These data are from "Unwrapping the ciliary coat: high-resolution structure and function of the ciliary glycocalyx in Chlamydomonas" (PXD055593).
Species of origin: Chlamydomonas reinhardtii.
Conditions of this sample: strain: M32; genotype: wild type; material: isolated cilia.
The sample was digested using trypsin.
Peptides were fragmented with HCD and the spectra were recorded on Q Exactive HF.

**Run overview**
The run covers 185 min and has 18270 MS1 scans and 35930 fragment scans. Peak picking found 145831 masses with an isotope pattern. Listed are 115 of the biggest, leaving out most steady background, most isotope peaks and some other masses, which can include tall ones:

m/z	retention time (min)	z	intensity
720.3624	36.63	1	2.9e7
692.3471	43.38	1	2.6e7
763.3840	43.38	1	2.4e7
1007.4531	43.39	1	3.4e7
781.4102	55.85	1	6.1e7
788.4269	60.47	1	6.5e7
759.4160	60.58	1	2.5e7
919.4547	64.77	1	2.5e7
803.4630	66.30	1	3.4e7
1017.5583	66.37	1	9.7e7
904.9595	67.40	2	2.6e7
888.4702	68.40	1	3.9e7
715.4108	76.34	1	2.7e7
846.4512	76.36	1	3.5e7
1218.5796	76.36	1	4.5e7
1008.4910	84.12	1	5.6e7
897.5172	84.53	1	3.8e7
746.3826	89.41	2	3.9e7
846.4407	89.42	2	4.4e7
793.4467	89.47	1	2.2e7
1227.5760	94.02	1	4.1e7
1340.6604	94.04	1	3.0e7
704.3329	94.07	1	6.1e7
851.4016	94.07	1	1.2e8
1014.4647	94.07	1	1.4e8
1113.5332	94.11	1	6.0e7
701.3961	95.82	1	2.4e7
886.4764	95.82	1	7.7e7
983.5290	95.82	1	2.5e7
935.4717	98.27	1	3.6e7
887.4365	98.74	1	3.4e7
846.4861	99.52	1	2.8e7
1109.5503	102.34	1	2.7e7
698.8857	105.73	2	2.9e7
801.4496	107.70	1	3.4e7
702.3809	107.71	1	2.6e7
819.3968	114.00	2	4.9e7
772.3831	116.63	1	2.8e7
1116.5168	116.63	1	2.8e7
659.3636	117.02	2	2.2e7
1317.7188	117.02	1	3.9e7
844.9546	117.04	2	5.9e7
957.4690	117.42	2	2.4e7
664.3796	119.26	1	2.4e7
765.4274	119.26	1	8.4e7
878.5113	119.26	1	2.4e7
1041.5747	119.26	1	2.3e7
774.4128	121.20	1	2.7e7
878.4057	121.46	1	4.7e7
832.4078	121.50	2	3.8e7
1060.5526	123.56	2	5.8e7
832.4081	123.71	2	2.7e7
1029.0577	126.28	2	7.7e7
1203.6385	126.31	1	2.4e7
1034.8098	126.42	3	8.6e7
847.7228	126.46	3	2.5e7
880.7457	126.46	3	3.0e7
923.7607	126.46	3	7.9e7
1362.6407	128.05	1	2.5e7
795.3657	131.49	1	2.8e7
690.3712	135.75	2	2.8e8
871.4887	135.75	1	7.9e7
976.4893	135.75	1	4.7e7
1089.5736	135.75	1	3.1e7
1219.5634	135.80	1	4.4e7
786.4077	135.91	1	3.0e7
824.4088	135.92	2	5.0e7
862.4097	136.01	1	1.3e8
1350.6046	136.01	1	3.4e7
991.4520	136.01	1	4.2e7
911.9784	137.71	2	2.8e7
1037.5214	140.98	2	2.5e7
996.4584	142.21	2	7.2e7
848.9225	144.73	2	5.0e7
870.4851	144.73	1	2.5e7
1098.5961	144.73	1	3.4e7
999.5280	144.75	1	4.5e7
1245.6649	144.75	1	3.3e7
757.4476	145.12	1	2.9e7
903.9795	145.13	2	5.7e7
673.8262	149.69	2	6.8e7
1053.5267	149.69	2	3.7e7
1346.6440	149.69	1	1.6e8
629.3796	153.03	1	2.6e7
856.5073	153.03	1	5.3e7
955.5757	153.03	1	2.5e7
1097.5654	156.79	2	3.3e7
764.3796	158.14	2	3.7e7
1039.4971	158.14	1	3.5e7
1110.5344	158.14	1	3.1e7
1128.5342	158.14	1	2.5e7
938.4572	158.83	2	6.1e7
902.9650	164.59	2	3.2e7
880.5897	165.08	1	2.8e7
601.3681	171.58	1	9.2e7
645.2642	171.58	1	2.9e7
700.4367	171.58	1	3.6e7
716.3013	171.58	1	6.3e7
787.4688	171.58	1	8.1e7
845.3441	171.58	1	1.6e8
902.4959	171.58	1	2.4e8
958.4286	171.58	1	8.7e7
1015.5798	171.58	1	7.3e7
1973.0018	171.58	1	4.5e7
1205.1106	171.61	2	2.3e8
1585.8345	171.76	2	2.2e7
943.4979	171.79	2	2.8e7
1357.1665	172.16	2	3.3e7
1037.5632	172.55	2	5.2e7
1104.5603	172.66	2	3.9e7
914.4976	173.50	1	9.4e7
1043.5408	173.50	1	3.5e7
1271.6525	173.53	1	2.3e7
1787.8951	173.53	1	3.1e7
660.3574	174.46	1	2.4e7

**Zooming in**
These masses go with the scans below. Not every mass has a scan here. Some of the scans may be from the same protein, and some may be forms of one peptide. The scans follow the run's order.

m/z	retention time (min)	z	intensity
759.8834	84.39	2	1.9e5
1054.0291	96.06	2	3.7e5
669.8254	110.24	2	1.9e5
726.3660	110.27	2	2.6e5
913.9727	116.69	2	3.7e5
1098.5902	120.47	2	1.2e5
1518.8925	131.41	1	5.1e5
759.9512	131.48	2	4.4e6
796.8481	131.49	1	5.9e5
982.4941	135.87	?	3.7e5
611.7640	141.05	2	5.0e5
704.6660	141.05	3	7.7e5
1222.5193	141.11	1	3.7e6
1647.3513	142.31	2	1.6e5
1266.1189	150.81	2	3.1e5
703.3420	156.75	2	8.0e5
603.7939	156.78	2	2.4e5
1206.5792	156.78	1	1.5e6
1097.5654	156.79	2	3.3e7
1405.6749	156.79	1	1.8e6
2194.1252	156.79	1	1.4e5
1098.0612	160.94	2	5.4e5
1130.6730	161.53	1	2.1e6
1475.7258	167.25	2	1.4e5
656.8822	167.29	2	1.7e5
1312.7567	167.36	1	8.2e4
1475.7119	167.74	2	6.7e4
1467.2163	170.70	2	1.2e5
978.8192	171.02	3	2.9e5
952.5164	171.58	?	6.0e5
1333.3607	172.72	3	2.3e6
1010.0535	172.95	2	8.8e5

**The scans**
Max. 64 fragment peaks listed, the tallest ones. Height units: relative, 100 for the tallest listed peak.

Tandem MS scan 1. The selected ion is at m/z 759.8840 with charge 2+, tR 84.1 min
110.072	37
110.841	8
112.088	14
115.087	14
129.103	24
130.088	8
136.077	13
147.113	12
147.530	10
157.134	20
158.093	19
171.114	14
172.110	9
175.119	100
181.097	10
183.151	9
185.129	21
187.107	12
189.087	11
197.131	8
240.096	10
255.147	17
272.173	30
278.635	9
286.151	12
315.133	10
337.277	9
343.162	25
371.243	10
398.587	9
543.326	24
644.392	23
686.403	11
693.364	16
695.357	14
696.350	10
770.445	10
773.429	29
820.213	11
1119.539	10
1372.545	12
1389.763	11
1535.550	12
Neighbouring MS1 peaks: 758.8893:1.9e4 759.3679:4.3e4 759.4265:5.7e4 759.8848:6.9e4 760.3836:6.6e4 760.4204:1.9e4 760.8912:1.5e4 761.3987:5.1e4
Suggested sequence: LAAGSGSSDSPAFVPR
Match confidence: 90%
Source protein: Uncharacterized protein (CHLRE_09g392867v5, A0A2K3DCH9)
Annotated peaks:
175.119 y1
272.173 y2
371.243 y3
686.403 y6
773.429 y7
1119.539 y11
185.129 b2
158.093 y1-NH3
255.147 y2-NH3
157.134 a2
112.088 imm(R-NH3)

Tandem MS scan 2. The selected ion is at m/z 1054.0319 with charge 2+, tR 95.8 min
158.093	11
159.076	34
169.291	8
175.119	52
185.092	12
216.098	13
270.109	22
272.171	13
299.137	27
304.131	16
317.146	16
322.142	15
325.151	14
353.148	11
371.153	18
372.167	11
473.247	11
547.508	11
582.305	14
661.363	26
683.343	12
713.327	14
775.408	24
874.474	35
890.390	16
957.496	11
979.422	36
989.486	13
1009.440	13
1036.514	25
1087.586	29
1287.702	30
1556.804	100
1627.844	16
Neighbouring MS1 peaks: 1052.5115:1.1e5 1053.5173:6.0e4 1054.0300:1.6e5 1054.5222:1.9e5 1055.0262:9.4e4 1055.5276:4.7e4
Suggested sequence: SAGTYAPGDTVNVVNGQSTLR
Match confidence: 99%
Source protein: a variant or close relative of Uncharacterized protein (CHLRE_09g392867v5, A0A2K3DCH9)
Annotated peaks:
175.119 y1
661.363 y6
775.408 y7
874.474 y8
1087.586 y10
1287.702 y12
1556.804 y15
1627.844 y16
159.076 b2
216.098 b3
317.146 b4
158.093 y1-NH3
299.137 b4-H2O
270.109 internal PGD
304.131 internal GTY-H2O
322.142 internal GTY

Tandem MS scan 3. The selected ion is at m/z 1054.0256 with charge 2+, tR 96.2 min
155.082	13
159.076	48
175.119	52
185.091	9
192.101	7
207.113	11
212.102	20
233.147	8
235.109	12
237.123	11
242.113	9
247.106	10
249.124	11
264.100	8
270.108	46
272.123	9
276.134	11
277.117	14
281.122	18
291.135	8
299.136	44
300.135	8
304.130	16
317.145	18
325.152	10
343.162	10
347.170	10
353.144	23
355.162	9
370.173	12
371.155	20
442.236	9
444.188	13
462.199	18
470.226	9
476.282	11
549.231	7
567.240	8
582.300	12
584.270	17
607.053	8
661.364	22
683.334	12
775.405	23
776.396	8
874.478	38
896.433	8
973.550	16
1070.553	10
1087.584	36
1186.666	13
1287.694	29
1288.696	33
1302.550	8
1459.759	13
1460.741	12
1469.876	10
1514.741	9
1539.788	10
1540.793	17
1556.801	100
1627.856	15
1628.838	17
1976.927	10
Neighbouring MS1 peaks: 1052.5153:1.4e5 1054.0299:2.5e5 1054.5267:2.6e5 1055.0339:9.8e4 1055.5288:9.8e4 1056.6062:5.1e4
The same precursor as scan 2 and at about the same time. Recurring here: scan 2's y1, y6, y7, y8, y10, y12, y15 and y16.
Suggested sequence: SAGTYAPGDTVNVVNGQSTLR
Match confidence: 99%
Source protein: a variant or close relative of Uncharacterized protein (CHLRE_09g392867v5, A0A2K3DCH9)
Annotated peaks:
175.119 y1
476.282 y4
661.364 y6
775.405 y7
874.478 y8
973.550 y9
1087.584 y10
1186.666 y11
1287.694 y12
1459.759 y14
1556.801 y15
1627.856 y16
159.076 b2
317.145 b4
1070.553 y10-NH3
1539.788 y15-NH3
299.136 b4-H2O
462.199 b5-H2O
155.082 internal PG
207.113 internal YA-CO
235.109 internal YA
270.108 internal PGD
371.155 internal PGDT
470.226 internal PGDTV
584.270 internal PGDTVN
1288.696 y12 isotope
1540.793 y15-NH3 isotope

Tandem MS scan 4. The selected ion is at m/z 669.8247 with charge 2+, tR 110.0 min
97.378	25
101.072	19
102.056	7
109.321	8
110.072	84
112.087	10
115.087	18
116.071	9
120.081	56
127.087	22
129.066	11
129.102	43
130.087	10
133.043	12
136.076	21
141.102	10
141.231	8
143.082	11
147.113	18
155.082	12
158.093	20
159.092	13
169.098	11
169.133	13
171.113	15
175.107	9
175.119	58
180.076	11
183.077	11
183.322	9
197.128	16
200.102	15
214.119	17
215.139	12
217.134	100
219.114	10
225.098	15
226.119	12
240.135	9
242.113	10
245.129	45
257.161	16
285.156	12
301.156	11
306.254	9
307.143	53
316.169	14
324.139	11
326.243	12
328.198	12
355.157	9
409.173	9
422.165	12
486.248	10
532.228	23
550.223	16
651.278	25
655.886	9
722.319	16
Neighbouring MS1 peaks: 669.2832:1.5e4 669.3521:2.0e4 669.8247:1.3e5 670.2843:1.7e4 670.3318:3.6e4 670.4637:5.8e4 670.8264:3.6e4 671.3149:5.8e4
Suggested sequence: PFASTLATGADC[Carbamidomethyl]K
Match confidence: 99%
Source protein: a variant or close relative of Uncharacterized protein (CHLRE_09g392867v5, A0A2K3DCH9)
Annotated peaks:
147.113 y1
307.143 y2
422.165 y3
550.223 y5
651.278 y6
722.319 y7
245.129 b2
316.169 b3
129.102 y1-H2O
130.087 y1-NH3
532.228 y5-H2O
217.134 a2
120.081 imm(F)
133.043 imm(C(cam))

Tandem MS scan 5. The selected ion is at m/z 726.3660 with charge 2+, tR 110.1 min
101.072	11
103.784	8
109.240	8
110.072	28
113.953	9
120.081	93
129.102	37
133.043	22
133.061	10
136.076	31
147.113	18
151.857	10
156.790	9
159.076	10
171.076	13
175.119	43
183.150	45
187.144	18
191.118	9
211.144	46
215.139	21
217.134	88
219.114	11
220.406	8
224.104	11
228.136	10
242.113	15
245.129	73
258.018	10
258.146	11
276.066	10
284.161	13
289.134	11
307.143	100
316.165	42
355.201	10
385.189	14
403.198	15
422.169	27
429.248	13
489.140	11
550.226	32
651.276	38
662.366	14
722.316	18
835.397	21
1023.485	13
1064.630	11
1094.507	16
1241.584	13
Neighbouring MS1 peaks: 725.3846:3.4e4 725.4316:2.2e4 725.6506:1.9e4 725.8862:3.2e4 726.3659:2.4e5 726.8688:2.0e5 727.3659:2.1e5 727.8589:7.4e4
Relative to scan 4, the neutral mass is about 113.08 Da heavier. Recurring here: scan 4's y1, y2, y3, y5, y6 and y7. Shifted by that mass: that scan's b3 to 429.248 (b4 here).
Suggested sequence: LPFASTLATGADC[Carbamidomethyl]K
Match confidence: 99%
Source protein: a variant or close relative of Uncharacterized protein (CHLRE_09g392867v5, A0A2K3DCH9)
Annotated peaks:
147.113 y1
307.143 y2
422.169 y3
550.226 y5
651.276 y6
722.316 y7
835.397 y8
1023.485 y10
1094.507 y11
1241.584 y12
211.144 b2
429.248 b4
129.102 y1-H2O
289.134 y2-H2O
183.150 a2
159.076 internal AS
187.144 internal TL-CO
191.118 internal FA-CO
215.139 internal TL
217.134 internal PF-CO
219.114 internal FA
245.129 internal PF
276.066 internal DC[Carbamidomethyl]
316.165 internal PFA
403.198 internal PFAS
120.081 imm(F)
133.043 imm(C(cam))

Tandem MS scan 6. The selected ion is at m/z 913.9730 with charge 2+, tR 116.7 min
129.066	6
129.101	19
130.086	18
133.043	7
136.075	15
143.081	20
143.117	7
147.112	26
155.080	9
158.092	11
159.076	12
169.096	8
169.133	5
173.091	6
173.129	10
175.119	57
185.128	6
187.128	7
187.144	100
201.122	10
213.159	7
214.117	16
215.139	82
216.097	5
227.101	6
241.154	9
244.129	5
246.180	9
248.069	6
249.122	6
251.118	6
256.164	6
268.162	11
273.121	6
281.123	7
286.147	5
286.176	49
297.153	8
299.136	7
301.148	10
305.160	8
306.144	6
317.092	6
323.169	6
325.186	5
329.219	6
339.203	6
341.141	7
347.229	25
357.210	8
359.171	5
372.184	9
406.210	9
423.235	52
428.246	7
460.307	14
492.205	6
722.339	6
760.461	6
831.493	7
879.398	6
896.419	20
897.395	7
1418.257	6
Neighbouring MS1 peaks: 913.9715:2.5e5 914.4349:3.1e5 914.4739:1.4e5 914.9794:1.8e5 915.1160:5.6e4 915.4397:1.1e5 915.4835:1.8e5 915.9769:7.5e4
Suggested sequence: TLAAASSC[Carbamidomethyl]SFASNVITVK
Match confidence: 99%
Source protein: a variant or close relative of Uncharacterized protein (CHLRE_09g392867v5, A0A2K3DCH9)
Annotated peaks:
147.112 y1
246.180 y2
347.229 y3
460.307 y4
760.461 y7
831.493 y8
215.139 b2
286.176 b3
357.210 b4
428.246 b5
129.101 y1-H2O
130.086 y1-NH3
329.219 y3-H2O
268.162 b3-H2O
339.203 b4-H2O
187.144 a2
143.081 internal AA
159.076 internal AS
173.129 internal TV-CO
185.128 internal LA
201.122 internal TV
213.159 internal VI
214.117 internal NV
248.069 internal SC[Carbamidomethyl]
256.164 internal LAA
273.121 internal ASN
301.148 internal SNV
306.144 internal SFA
372.184 internal ASNV
133.043 imm(C(cam))

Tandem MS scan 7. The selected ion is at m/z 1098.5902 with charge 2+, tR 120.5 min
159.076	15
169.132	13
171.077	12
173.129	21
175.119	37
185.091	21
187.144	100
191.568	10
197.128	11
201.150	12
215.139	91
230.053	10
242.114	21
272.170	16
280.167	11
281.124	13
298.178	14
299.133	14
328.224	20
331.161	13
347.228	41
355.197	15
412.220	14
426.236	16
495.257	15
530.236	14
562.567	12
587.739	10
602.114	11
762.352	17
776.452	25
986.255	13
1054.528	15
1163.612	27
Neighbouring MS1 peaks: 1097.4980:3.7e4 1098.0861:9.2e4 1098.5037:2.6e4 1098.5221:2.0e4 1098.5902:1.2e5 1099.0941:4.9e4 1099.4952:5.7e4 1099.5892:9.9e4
Suggested sequence: TLLTTGAC[Carbamidomethyl]TLGTASAGGTTITVK at M+1
Match confidence: 60%
Lower-ranked matches: another sequence or form, 40%
Source protein: a variant or close relative of Uncharacterized protein (CHLRE_09g392867v5, A0A2K3DCH9), if the peptide is right
Annotated peaks:
347.228 y3
776.452 y8
215.139 b2
328.224 b3
197.128 b2-H2O
187.144 a2
159.076 internal TG
331.161 internal TTGA

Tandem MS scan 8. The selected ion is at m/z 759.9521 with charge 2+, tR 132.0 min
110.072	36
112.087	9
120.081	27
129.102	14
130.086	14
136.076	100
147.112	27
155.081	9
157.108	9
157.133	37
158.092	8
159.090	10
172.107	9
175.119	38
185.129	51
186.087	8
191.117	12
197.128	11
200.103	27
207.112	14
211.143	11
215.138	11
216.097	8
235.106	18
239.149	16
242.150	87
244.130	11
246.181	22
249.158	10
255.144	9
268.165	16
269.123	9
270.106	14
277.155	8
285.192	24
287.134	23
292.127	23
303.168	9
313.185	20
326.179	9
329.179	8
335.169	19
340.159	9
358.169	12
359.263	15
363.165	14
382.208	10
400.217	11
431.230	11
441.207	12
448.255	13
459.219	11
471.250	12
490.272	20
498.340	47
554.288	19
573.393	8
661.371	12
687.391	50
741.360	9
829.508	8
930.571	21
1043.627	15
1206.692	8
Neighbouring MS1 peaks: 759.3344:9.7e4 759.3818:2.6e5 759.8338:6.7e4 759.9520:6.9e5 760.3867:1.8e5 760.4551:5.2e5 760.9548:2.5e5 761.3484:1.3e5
Suggested sequence: LAGAYLTAANTIIVK
Match confidence: 99%
Source protein: Uncharacterized protein (CHLRE_09g392867v5, A0A2K3DCH9)
Annotated peaks:
147.112 y1
246.181 y2
359.263 y3
573.393 y5
829.508 y8
930.571 y9
1043.627 y10
1206.692 y11
185.129 b2
242.150 b3
313.185 b4
129.102 y1-H2O
130.086 y1-NH3
157.133 a2
285.192 a4
200.103 internal AGA
244.130 internal TAA
269.123 internal ANT-H2O
287.134 internal ANT
292.127 internal GAY
329.179 internal NTI
358.169 internal TAAN
363.165 internal AGAY
400.217 internal ANTI
136.076 imm(Y)

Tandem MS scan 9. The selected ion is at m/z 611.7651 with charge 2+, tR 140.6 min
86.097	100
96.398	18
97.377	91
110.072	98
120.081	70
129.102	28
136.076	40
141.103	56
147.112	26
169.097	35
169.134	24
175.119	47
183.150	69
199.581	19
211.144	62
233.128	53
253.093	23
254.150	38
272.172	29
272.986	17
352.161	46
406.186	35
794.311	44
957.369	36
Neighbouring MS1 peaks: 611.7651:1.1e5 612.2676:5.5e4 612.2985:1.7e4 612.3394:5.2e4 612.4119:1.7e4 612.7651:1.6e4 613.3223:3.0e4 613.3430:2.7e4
Suggested sequence: PAPYSADDC[Carbamidomethyl]AR
Match confidence: 99%
Source protein: Uncharacterized protein (CHLRE_09g392867v5, A0A2K3DCH9)
Annotated peaks:
175.119 y1
406.186 y3
794.311 y7
957.369 y8
169.097 b2
141.103 a2
136.076 imm(Y)

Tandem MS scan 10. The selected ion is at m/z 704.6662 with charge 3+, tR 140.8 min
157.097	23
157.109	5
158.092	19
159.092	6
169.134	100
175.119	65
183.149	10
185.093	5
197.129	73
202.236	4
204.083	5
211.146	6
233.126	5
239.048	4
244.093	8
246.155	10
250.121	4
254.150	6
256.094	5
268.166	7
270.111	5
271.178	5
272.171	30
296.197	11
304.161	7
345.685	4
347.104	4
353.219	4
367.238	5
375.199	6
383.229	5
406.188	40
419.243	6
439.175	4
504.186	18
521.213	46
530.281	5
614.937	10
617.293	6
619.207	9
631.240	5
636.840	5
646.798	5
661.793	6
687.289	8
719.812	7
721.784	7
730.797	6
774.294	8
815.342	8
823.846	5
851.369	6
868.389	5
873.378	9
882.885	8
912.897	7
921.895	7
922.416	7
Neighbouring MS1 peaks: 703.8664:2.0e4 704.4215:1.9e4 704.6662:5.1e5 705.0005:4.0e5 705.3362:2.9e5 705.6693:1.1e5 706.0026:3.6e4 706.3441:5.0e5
Suggested sequence: VGLPVVSSIPAPYSADDC[Carbamidomethyl]AR plus a calcium ion in place of two protons (+37.947 Da), site not determined
Match confidence: 90%
Source protein: Uncharacterized protein (CHLRE_09g392867v5, A0A2K3DCH9)
Annotated peaks:
175.119 y1
246.155 y2
406.188 y3
521.213 y4
687.289 y12(2+)
730.797 y13(2+)
774.294 y14(2+)
823.846 y15(2+)
873.378 y16(2+)
921.895 y17(2+)
614.937 y17(3+)
157.097 b2
367.238 b4
157.109 y1-H2O
158.092 y1-NH3
504.186 y4-NH3
721.784 y13-H2O(2+)
815.342 y15-NH3(2+)
912.897 y17-H2O(2+)
169.134 internal PV-CO
183.149 internal LP-CO
197.129 internal PV
211.146 internal LP
268.166 internal GLP
296.197 internal PVV
347.104 internal DC[Carbamidomethyl]A
383.229 internal PVVS

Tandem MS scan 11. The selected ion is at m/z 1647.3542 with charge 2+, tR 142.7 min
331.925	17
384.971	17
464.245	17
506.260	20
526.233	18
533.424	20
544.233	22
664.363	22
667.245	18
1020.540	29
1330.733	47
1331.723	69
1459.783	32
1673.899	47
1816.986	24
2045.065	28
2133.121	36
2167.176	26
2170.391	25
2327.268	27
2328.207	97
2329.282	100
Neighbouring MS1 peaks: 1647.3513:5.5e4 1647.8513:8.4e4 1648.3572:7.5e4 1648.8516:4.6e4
Suggested sequence: GTSSTGALYQPVSGATAATIQPTIGAVQ[Deamidated]VTTSTR
Match confidence: 55%
Lower-ranked matches: another sequence or form, 45%
Source protein: Uncharacterized protein (CHLRE_09g392867v5, A0A2K3DCH9), if the peptide is right
Annotated peaks:
464.245 y4
664.363 y6
1020.540 y10
1331.723 y13
1459.783 y14
1673.899 y16
2045.065 y21
2328.207 y24
544.233 b7-H2O

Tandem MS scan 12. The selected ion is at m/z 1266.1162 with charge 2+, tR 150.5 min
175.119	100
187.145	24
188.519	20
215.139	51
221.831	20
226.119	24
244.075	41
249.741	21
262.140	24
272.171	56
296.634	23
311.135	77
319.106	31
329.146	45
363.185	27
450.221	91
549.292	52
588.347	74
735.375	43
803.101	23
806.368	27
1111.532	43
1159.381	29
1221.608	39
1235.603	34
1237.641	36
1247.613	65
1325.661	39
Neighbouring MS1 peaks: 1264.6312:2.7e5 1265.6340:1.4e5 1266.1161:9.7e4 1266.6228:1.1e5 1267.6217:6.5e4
Suggested sequence: SAC[Carbamidomethyl]TLSTDGLTVTLTTSSWVSTDK
Match confidence: 90%
Source protein: Uncharacterized protein (CHLRE_09g392867v5, A0A2K3DCH9)
Annotated peaks:
262.140 y2
363.185 y3
450.221 y4
549.292 y5
735.375 y6
1111.532 y10
1325.661 y12
319.106 b3

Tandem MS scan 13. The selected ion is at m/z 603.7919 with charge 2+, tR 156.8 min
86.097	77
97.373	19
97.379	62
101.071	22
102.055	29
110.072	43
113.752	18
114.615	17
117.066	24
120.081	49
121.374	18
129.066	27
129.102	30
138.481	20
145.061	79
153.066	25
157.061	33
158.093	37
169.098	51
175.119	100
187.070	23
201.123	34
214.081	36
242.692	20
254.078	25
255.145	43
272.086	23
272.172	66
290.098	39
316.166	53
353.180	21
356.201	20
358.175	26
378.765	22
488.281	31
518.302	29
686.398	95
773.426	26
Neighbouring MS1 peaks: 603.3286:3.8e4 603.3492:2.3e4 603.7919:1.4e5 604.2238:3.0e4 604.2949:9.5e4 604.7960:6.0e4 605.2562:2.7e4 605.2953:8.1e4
Compared with scan 1, the neutral mass is about 312.18 Da lighter. Recurring here: that scan's y1, y2, y6 and y7.
Suggested sequence: SGSSDSPAFVPR
Match confidence: 99%
Source protein: Uncharacterized protein (CHLRE_09g392867v5, A0A2K3DCH9)
Annotated peaks:
175.119 y1
272.172 y2
686.398 y6
773.426 y7
145.061 b2
158.093 y1-NH3
255.145 y2-NH3
214.081 b3-H2O
117.066 a2
169.098 internal PA
272.086 internal SSD-H2O
290.098 internal SSD
316.166 internal PAF
120.081 imm(F)

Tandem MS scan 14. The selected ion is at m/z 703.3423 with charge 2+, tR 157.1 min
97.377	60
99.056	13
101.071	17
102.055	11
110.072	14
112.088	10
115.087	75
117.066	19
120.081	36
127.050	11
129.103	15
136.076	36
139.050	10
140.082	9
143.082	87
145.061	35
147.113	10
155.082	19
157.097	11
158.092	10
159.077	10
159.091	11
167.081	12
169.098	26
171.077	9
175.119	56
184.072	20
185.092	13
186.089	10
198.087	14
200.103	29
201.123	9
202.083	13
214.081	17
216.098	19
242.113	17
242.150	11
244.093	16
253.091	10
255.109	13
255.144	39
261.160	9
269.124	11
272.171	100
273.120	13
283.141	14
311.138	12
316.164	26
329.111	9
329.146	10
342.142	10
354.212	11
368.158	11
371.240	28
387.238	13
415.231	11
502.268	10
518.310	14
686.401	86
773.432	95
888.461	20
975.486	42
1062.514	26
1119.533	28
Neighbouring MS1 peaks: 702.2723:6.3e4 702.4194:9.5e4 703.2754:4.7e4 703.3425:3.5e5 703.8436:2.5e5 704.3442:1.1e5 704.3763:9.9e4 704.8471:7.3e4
Compared with scan 1, this peptide measures about 113.08 Da lighter. The peaks in common include scan 1's y1, y2, y3, y6, y7 and y11.
Suggested sequence: AAGSGSSDSPAFVPR
Match confidence: 99%
Source protein: Uncharacterized protein (CHLRE_09g392867v5, A0A2K3DCH9)
Annotated peaks:
175.119 y1
272.171 y2
371.240 y3
518.310 y4
686.401 y6
773.432 y7
888.461 y8
975.486 y9
1062.514 y10
1119.533 y11
143.082 b2
200.103 b3
158.092 y1-NH3
255.144 y2-NH3
354.212 y3-NH3
269.124 b4-H2O
115.087 a2
117.066 internal GS-CO
127.050 internal GS-H2O
145.061 internal GS
157.097 internal SP-CO
167.081 internal SP-H2O
169.098 internal PA
184.072 internal GSG-H2O
185.092 internal SP
198.087 internal AGS-H2O
202.083 internal GSG
216.098 internal AGS
273.120 internal AGSG
316.164 internal PAF
415.231 internal PAFV
112.088 imm(R-NH3)
120.081 imm(F)

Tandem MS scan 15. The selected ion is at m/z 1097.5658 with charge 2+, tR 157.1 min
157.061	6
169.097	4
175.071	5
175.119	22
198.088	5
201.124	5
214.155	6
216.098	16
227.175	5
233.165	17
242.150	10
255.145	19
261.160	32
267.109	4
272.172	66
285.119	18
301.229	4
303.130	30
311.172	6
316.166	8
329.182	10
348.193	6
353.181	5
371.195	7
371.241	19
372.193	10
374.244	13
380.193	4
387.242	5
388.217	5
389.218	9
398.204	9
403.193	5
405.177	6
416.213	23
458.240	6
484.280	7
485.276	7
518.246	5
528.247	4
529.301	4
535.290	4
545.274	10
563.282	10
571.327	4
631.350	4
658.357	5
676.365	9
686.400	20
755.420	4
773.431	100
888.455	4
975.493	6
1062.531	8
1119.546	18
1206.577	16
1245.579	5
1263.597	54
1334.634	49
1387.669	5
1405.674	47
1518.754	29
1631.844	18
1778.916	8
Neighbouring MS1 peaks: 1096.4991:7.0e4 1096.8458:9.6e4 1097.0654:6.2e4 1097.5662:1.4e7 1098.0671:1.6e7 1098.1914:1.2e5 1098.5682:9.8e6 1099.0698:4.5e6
Against scan 1, the neutral mass is about 675.36 Da heavier. Shared peaks include that scan's y1, y2, y3, y6, y7 and y11.
Suggested sequence: SSQLFLLAAGSGSSDSPAFVPR
Match confidence: 99%
Source protein: Uncharacterized protein (CHLRE_09g392867v5, A0A2K3DCH9)
Annotated peaks:
175.119 y1
272.172 y2
371.241 y3
686.400 y6
773.431 y7
888.455 y8
975.493 y9
1062.531 y10
1119.546 y11
1206.577 y12
1263.597 y13
1334.634 y14
1405.674 y15
1518.754 y16
1631.844 y17
1778.916 y18
175.071 b2
303.130 b3
416.213 b4
563.282 b5
676.365 b6
255.145 y2-NH3
755.420 y7-H2O
1245.579 y13-H2O
1387.669 y15-H2O
157.061 b2-H2O
285.119 b3-H2O
398.204 b4-H2O
545.274 b5-H2O
658.357 b6-H2O
388.217 a4
535.290 a5
169.097 internal PA
198.088 internal SQ-H2O
214.155 internal QL-CO
216.098 internal SQ
227.175 internal LL
233.165 internal LF-CO
242.150 internal QL
261.160 internal LF
311.172 internal SQL-H2O
316.166 internal PAF
329.182 internal SQL
374.244 internal LFL
389.218 internal QLF

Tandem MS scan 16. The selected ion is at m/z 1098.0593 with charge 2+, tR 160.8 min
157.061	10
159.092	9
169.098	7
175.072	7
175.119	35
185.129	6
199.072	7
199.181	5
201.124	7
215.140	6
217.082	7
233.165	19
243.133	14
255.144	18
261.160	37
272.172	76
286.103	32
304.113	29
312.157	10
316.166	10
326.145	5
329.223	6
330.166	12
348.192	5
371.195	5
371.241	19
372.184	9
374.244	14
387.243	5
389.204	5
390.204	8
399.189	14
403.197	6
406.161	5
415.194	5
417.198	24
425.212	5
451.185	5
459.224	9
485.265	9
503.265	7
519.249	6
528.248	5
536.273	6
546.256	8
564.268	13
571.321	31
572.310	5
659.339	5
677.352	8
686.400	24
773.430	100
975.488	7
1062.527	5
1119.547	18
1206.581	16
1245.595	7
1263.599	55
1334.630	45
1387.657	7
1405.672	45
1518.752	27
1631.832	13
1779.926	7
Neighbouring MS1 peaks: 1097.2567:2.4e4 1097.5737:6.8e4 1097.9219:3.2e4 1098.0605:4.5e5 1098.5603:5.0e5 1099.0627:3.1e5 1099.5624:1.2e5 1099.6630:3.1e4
Compared with scan 15, this peptide measures about 0.99 Da heavier. Shared peaks include scan 15's y10, y11, y12, y13, y14, y15, y16 and y17. Moved by the same mass: that scan's b3 to 304.113, b4 to 417.198, b5 to 564.268, b6 to 677.352.
Suggested sequence: SSQ[Deamidated]LFLLAAGSGSSDSPAFVPR
Match confidence: 99%
Source protein: Uncharacterized protein (CHLRE_09g392867v5, A0A2K3DCH9)
Annotated peaks:
175.119 y1
272.172 y2
371.241 y3
686.400 y6
773.430 y7
975.488 y9
1062.527 y10
1119.547 y11
1206.581 y12
1263.599 y13
1334.630 y14
1405.672 y15
1518.752 y16
1631.832 y17
175.072 b2
304.113 b3
417.198 b4
564.268 b5
677.352 b6
255.144 y2-NH3
1245.595 y13-H2O
1387.657 y15-H2O
157.061 b2-H2O
286.103 b3-H2O
399.189 b4-H2O
546.256 b5-H2O
659.339 b6-H2O
389.204 a4
536.273 a5
169.098 internal PA
185.129 internal LA
199.072 internal SQ[Deamidated]-H2O
215.140 internal Q[Deamidated]L-CO
217.082 internal SQ[Deamidated]
233.165 internal LF-CO
243.133 internal Q[Deamidated]L
261.160 internal LF
312.157 internal SQ[Deamidated]L-H2O
316.166 internal PAF
330.166 internal SQ[Deamidated]L
374.244 internal LFL
390.204 internal Q[Deamidated]LF
403.197 internal SPAF

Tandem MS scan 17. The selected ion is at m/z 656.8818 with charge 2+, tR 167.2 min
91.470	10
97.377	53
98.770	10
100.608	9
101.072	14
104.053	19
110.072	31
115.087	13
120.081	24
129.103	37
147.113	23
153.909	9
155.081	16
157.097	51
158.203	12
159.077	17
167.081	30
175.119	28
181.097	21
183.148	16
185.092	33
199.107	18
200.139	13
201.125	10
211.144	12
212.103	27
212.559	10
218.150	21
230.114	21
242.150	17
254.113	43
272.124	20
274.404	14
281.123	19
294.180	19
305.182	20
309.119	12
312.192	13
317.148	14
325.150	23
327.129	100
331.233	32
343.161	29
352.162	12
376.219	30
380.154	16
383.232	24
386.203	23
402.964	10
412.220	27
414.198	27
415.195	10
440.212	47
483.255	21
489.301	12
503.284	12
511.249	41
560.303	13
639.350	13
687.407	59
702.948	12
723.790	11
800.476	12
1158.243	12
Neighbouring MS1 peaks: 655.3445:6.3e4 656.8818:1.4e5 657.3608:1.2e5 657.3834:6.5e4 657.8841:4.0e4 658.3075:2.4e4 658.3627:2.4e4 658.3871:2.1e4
Suggested sequence: PSSAAVIPTIASAK
Match confidence: 99%
Source protein: a variant or close relative of Uncharacterized protein (CHLRE_09g392867v5, A0A2K3DCH9)
Annotated peaks:
147.113 y1
218.150 y2
305.182 y3
376.219 y4
489.301 y5
687.407 y7
185.092 b2
272.124 b3
343.161 b4
414.198 b5
129.103 y1-H2O
200.139 y2-H2O
201.125 y2-NH3
167.081 b2-H2O
254.113 b3-H2O
325.150 b4-H2O
157.097 a2
386.203 a5
212.103 internal SAA-H2O
230.114 internal SAA
242.150 internal AAV
294.180 internal IPT-H2O
312.192 internal IPT
317.148 internal SSAA
383.232 internal PTIA

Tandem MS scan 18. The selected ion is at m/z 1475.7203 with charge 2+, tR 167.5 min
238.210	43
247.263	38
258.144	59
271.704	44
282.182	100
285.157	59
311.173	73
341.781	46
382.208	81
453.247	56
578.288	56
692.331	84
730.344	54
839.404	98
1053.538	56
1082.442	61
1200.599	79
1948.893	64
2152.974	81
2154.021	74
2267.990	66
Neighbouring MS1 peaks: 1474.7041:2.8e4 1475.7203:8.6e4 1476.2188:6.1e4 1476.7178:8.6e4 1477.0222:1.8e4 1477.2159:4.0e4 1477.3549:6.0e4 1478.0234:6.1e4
Suggested sequence: LSVAAAAVDGFSSSC[Carbamidomethyl]NNVFTLFNSSGTAR
Match confidence: 90%
Source protein: Uncharacterized protein (CHLRE_09g392867v5, A0A2K3DCH9)
Annotated peaks:
578.288 y6
692.331 y7
839.404 y8
1053.538 y10
1200.599 y11
1948.893 y18
2152.974 y20
2267.990 y21
282.182 b3-H2O
258.144 internal SVA
285.157 internal AAAA

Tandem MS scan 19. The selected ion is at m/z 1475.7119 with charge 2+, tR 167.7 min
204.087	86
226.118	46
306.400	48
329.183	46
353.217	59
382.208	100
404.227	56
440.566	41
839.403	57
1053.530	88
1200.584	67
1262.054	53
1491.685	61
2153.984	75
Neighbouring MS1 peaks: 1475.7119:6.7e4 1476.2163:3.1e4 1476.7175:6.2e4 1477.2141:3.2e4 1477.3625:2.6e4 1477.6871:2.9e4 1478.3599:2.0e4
The same precursor as scan 18 and at about the same time. Recurring here: scan 18's y8, y10 and y11.
Suggested sequence: LSVAAAAVDGFSSSC[Carbamidomethyl]NNVFTLFNSSGTAR
Match confidence: 60%
Lower-ranked matches: another sequence or form, 40%
Source protein: Uncharacterized protein (CHLRE_09g392867v5, A0A2K3DCH9), if the peptide is right
Annotated peaks:
404.227 y4
839.403 y8
1053.530 y10
1200.584 y11
353.217 b4-H2O
329.183 internal SVAA

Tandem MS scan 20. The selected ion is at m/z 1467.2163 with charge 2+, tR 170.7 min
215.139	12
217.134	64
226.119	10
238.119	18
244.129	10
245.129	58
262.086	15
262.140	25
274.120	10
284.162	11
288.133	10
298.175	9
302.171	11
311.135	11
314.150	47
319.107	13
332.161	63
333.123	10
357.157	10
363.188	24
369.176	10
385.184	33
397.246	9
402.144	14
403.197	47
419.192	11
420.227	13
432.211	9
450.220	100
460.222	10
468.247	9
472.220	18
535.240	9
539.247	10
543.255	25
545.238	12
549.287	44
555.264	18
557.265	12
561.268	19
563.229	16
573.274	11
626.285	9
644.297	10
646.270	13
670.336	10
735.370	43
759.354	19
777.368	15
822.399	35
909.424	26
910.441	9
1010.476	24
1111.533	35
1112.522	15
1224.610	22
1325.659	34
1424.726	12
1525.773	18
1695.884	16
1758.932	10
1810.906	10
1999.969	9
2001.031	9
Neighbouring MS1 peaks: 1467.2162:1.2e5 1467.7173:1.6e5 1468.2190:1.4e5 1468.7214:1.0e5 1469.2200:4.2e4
Compared with scan 12, the neutral mass is about 402.20 Da heavier. Shared peaks include that scan's y2, y3, y4, y5, y6, y10 and y12.
Suggested sequence: ASPFSAC[Carbamidomethyl]TLSTDGLTVTLTTSSWVSTDK
Match confidence: 99%
Source protein: Uncharacterized protein (CHLRE_09g392867v5, A0A2K3DCH9)
Annotated peaks:
262.140 y2
363.188 y3
450.220 y4
549.287 y5
735.370 y6
822.399 y7
909.424 y8
1010.476 y9
1111.533 y10
1224.610 y11
1325.659 y12
1424.726 y13
1525.773 y14
1695.884 y16
1810.906 y17
403.197 b4
561.268 b6
244.129 y2-H2O
432.211 y4-H2O
238.119 b3-H2O
385.184 b4-H2O
472.220 b5-H2O
543.255 b6-H2O
215.139 internal TL
217.134 internal PF-CO
245.129 internal PF
262.086 internal C[Carbamidomethyl]T
274.120 internal SW
284.162 internal TLS-H2O
302.171 internal TLS
314.150 internal SPF-H2O
319.107 internal SAC[Carbamidomethyl]
332.161 internal SPF
333.123 internal AC[Carbamidomethyl]T
419.192 internal SPFS
460.222 internal SSWV
563.229 internal PFSAC[Carbamidomethyl]

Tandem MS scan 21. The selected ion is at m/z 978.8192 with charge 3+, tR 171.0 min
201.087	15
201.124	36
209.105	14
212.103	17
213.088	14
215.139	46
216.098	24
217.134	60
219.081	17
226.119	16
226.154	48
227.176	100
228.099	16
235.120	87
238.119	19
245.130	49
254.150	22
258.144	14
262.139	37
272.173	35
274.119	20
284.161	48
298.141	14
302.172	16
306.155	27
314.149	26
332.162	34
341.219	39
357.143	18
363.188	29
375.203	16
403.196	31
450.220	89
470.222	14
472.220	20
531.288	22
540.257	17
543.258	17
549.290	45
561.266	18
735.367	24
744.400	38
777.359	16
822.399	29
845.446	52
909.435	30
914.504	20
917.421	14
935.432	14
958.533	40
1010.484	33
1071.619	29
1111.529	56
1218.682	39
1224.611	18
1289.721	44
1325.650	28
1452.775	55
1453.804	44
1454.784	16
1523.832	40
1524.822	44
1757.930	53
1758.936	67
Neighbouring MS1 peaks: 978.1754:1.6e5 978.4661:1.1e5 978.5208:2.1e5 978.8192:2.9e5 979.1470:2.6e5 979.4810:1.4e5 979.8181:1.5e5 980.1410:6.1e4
Suggested sequence: ASPFSAC[Carbamidomethyl]TLSTDGLTVTLTTSSWVSTDK at M+1
Match confidence: 99%
Source protein: Uncharacterized protein (CHLRE_09g392867v5, A0A2K3DCH9)
Annotated peaks:
262.139 y2
363.188 y3
450.220 y4
549.290 y5
735.367 y6
822.399 y7
909.435 y8
1010.484 y9
1111.529 y10
1224.611 y11
1325.650 y12
403.196 b4
561.266 b6
935.432 b9
238.119 b3-H2O
472.220 b5-H2O
543.258 b6-H2O
917.421 b9-H2O
375.203 a4
284.161 internal TLS-H2O
302.172 internal TLS
314.149 internal SPF-H2O
332.162 internal SPF

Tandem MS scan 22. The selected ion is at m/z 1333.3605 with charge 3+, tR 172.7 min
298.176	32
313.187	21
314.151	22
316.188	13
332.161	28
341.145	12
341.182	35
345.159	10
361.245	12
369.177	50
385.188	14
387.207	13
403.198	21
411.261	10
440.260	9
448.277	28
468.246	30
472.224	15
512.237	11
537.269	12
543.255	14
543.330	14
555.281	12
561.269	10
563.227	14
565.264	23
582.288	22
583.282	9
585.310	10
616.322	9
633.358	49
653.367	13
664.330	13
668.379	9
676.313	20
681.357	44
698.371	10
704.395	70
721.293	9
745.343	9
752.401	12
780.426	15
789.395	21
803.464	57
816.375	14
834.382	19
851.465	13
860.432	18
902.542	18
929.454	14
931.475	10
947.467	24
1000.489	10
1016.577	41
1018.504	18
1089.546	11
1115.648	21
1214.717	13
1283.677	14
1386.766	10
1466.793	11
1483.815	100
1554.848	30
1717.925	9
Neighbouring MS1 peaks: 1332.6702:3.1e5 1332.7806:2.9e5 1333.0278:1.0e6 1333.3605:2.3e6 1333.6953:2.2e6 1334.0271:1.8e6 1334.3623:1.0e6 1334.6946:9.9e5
Suggested sequence: ASPFSAC[Carbamidomethyl]LLAADTLTLTLTSSGTYAPGDVVNVVAGQSTLK at M+1
Match confidence: 99%
Source protein: Uncharacterized protein (CHLRE_09g392867v5, A0A2K3DCH9)
Annotated peaks:
361.245 y3
448.277 y4
633.358 y6
704.395 y7
803.464 y8
902.542 y9
1016.577 y10
1115.648 y11
1214.717 y12
1386.766 y14
1483.815 y15
1554.848 y16
1717.925 y17
403.198 b4
561.269 b6
721.293 b7
834.382 b8
947.467 b9
1018.504 b10
1089.546 b11
1466.793 y15-NH3
385.188 b4-H2O
472.224 b5-H2O
543.255 b6-H2O
816.375 b8-H2O
929.454 b9-H2O
1000.489 b10-H2O
298.176 internal TLT-H2O
313.187 internal VVN
314.151 internal SPF-H2O
316.188 internal TLT
332.161 internal SPF
341.145 internal APGD
345.159 internal AC[Carbamidomethyl]L
369.177 internal PGDV
387.207 internal C[Carbamidomethyl]LL
468.246 internal PGDVV
563.227 internal PFSAC[Carbamidomethyl]
582.288 internal PGDVVN
676.313 internal PFSAC[Carbamidomethyl]L

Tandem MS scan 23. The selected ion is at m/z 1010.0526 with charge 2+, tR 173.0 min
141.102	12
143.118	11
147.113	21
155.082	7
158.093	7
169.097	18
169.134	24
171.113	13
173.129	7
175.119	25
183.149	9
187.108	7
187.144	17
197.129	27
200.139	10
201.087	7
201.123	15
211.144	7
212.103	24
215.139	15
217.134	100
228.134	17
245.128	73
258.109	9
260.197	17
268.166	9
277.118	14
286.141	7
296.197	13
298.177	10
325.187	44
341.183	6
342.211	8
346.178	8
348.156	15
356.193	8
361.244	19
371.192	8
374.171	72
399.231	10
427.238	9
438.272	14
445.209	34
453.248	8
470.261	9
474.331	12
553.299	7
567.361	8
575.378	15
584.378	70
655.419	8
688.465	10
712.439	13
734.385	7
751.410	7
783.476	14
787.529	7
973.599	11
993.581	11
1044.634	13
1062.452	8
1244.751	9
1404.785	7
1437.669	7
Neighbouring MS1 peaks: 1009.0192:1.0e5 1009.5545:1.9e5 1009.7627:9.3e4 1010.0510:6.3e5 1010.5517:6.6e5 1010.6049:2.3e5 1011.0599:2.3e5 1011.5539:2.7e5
Suggested sequence: VAPFEAC[Carbamidomethyl]SLAADVLTLTLK
Match confidence: 99%
Source protein: a variant or close relative of Uncharacterized protein (CHLRE_09g392867v5, A0A2K3DCH9)
Annotated peaks:
147.113 y1
260.197 y2
361.244 y3
474.331 y4
575.378 y5
688.465 y6
787.529 y7
973.599 y9
1044.634 y10
1244.751 y12
1404.785 y13
171.113 b2
268.166 b3
143.118 a2

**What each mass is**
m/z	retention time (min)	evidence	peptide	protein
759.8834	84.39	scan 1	LAAGSGSSDSPAFVPR	Uncharacterized protein (A0A2K3DCH9)
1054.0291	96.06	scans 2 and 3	SAGTYAPGDTVNVVNGQSTLR	a variant or close relative of Uncharacterized protein (A0A2K3DCH9)
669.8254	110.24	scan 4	PFASTLATGADC[Carbamidomethyl]K	a variant or close relative of Uncharacterized protein (A0A2K3DCH9)
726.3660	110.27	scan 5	LPFASTLATGADC[Carbamidomethyl]K	a variant or close relative of Uncharacterized protein (A0A2K3DCH9)
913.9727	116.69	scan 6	TLAAASSC[Carbamidomethyl]SFASNVITVK	a variant or close relative of Uncharacterized protein (A0A2K3DCH9)
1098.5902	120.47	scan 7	TLLTTGAC[Carbamidomethyl]TLGTASAGGTTITVK at M+1 (uncertain)	a variant or close relative of Uncharacterized protein (A0A2K3DCH9), if the peptide is right
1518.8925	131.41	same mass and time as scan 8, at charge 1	LAGAYLTAANTIIVK	Uncharacterized protein (A0A2K3DCH9)
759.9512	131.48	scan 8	LAGAYLTAANTIIVK	Uncharacterized protein (A0A2K3DCH9)
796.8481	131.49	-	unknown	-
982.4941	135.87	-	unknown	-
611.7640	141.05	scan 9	PAPYSADDC[Carbamidomethyl]AR	Uncharacterized protein (A0A2K3DCH9)
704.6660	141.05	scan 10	VGLPVVSSIPAPYSADDC[Carbamidomethyl]AR, carrying a calcium ion in place of two protons (+37.947 Da) at an undetermined site	Uncharacterized protein (A0A2K3DCH9)
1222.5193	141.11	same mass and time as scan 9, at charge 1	PAPYSADDC[Carbamidomethyl]AR	Uncharacterized protein (A0A2K3DCH9)
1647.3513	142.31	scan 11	GTSSTGALYQPVSGATAATIQPTIGAVQ[Deamidated]VTTSTR (uncertain)	Uncharacterized protein (A0A2K3DCH9), if the peptide is right
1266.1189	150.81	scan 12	SAC[Carbamidomethyl]TLSTDGLTVTLTTSSWVSTDK	Uncharacterized protein (A0A2K3DCH9)
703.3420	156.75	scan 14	AAGSGSSDSPAFVPR	Uncharacterized protein (A0A2K3DCH9)
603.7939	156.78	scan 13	SGSSDSPAFVPR	Uncharacterized protein (A0A2K3DCH9)
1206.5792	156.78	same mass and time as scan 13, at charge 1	SGSSDSPAFVPR	Uncharacterized protein (A0A2K3DCH9)
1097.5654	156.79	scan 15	SSQLFLLAAGSGSSDSPAFVPR	Uncharacterized protein (A0A2K3DCH9)
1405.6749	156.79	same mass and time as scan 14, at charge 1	AAGSGSSDSPAFVPR	Uncharacterized protein (A0A2K3DCH9)
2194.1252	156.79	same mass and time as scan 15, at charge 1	SSQLFLLAAGSGSSDSPAFVPR	Uncharacterized protein (A0A2K3DCH9)
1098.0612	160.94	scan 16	SSQ[Deamidated]LFLLAAGSGSSDSPAFVPR	Uncharacterized protein (A0A2K3DCH9)
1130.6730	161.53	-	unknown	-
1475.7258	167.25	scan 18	LSVAAAAVDGFSSSC[Carbamidomethyl]NNVFTLFNSSGTAR	Uncharacterized protein (A0A2K3DCH9)
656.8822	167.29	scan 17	PSSAAVIPTIASAK	a variant or close relative of Uncharacterized protein (A0A2K3DCH9)
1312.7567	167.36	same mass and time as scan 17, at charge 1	PSSAAVIPTIASAK	a variant or close relative of Uncharacterized protein (A0A2K3DCH9)
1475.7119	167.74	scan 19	LSVAAAAVDGFSSSC[Carbamidomethyl]NNVFTLFNSSGTAR (uncertain)	Uncharacterized protein (A0A2K3DCH9), if the peptide is right
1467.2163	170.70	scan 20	ASPFSAC[Carbamidomethyl]TLSTDGLTVTLTTSSWVSTDK	Uncharacterized protein (A0A2K3DCH9)
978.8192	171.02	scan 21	ASPFSAC[Carbamidomethyl]TLSTDGLTVTLTTSSWVSTDK at M+1	Uncharacterized protein (A0A2K3DCH9)
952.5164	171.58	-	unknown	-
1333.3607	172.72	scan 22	ASPFSAC[Carbamidomethyl]LLAADTLTLTLTSSGTYAPGDVVNVVAGQSTLK at M+1	Uncharacterized protein (A0A2K3DCH9)
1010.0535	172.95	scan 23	VAPFEAC[Carbamidomethyl]SLAADVLTLTLK	a variant or close relative of Uncharacterized protein (A0A2K3DCH9)

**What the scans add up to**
- Scans 1, 2, 3, 4, 5, 6, 8, 9, 10, 12, 13, 14, 15, 16, 17, 18, 20, 21, 22 and 23: 17 peptides of Uncharacterized protein (CHLRE_09g392867v5, A0A2K3DCH9) or of its close relatives. Scans 7, 11 and 19 may belong here too.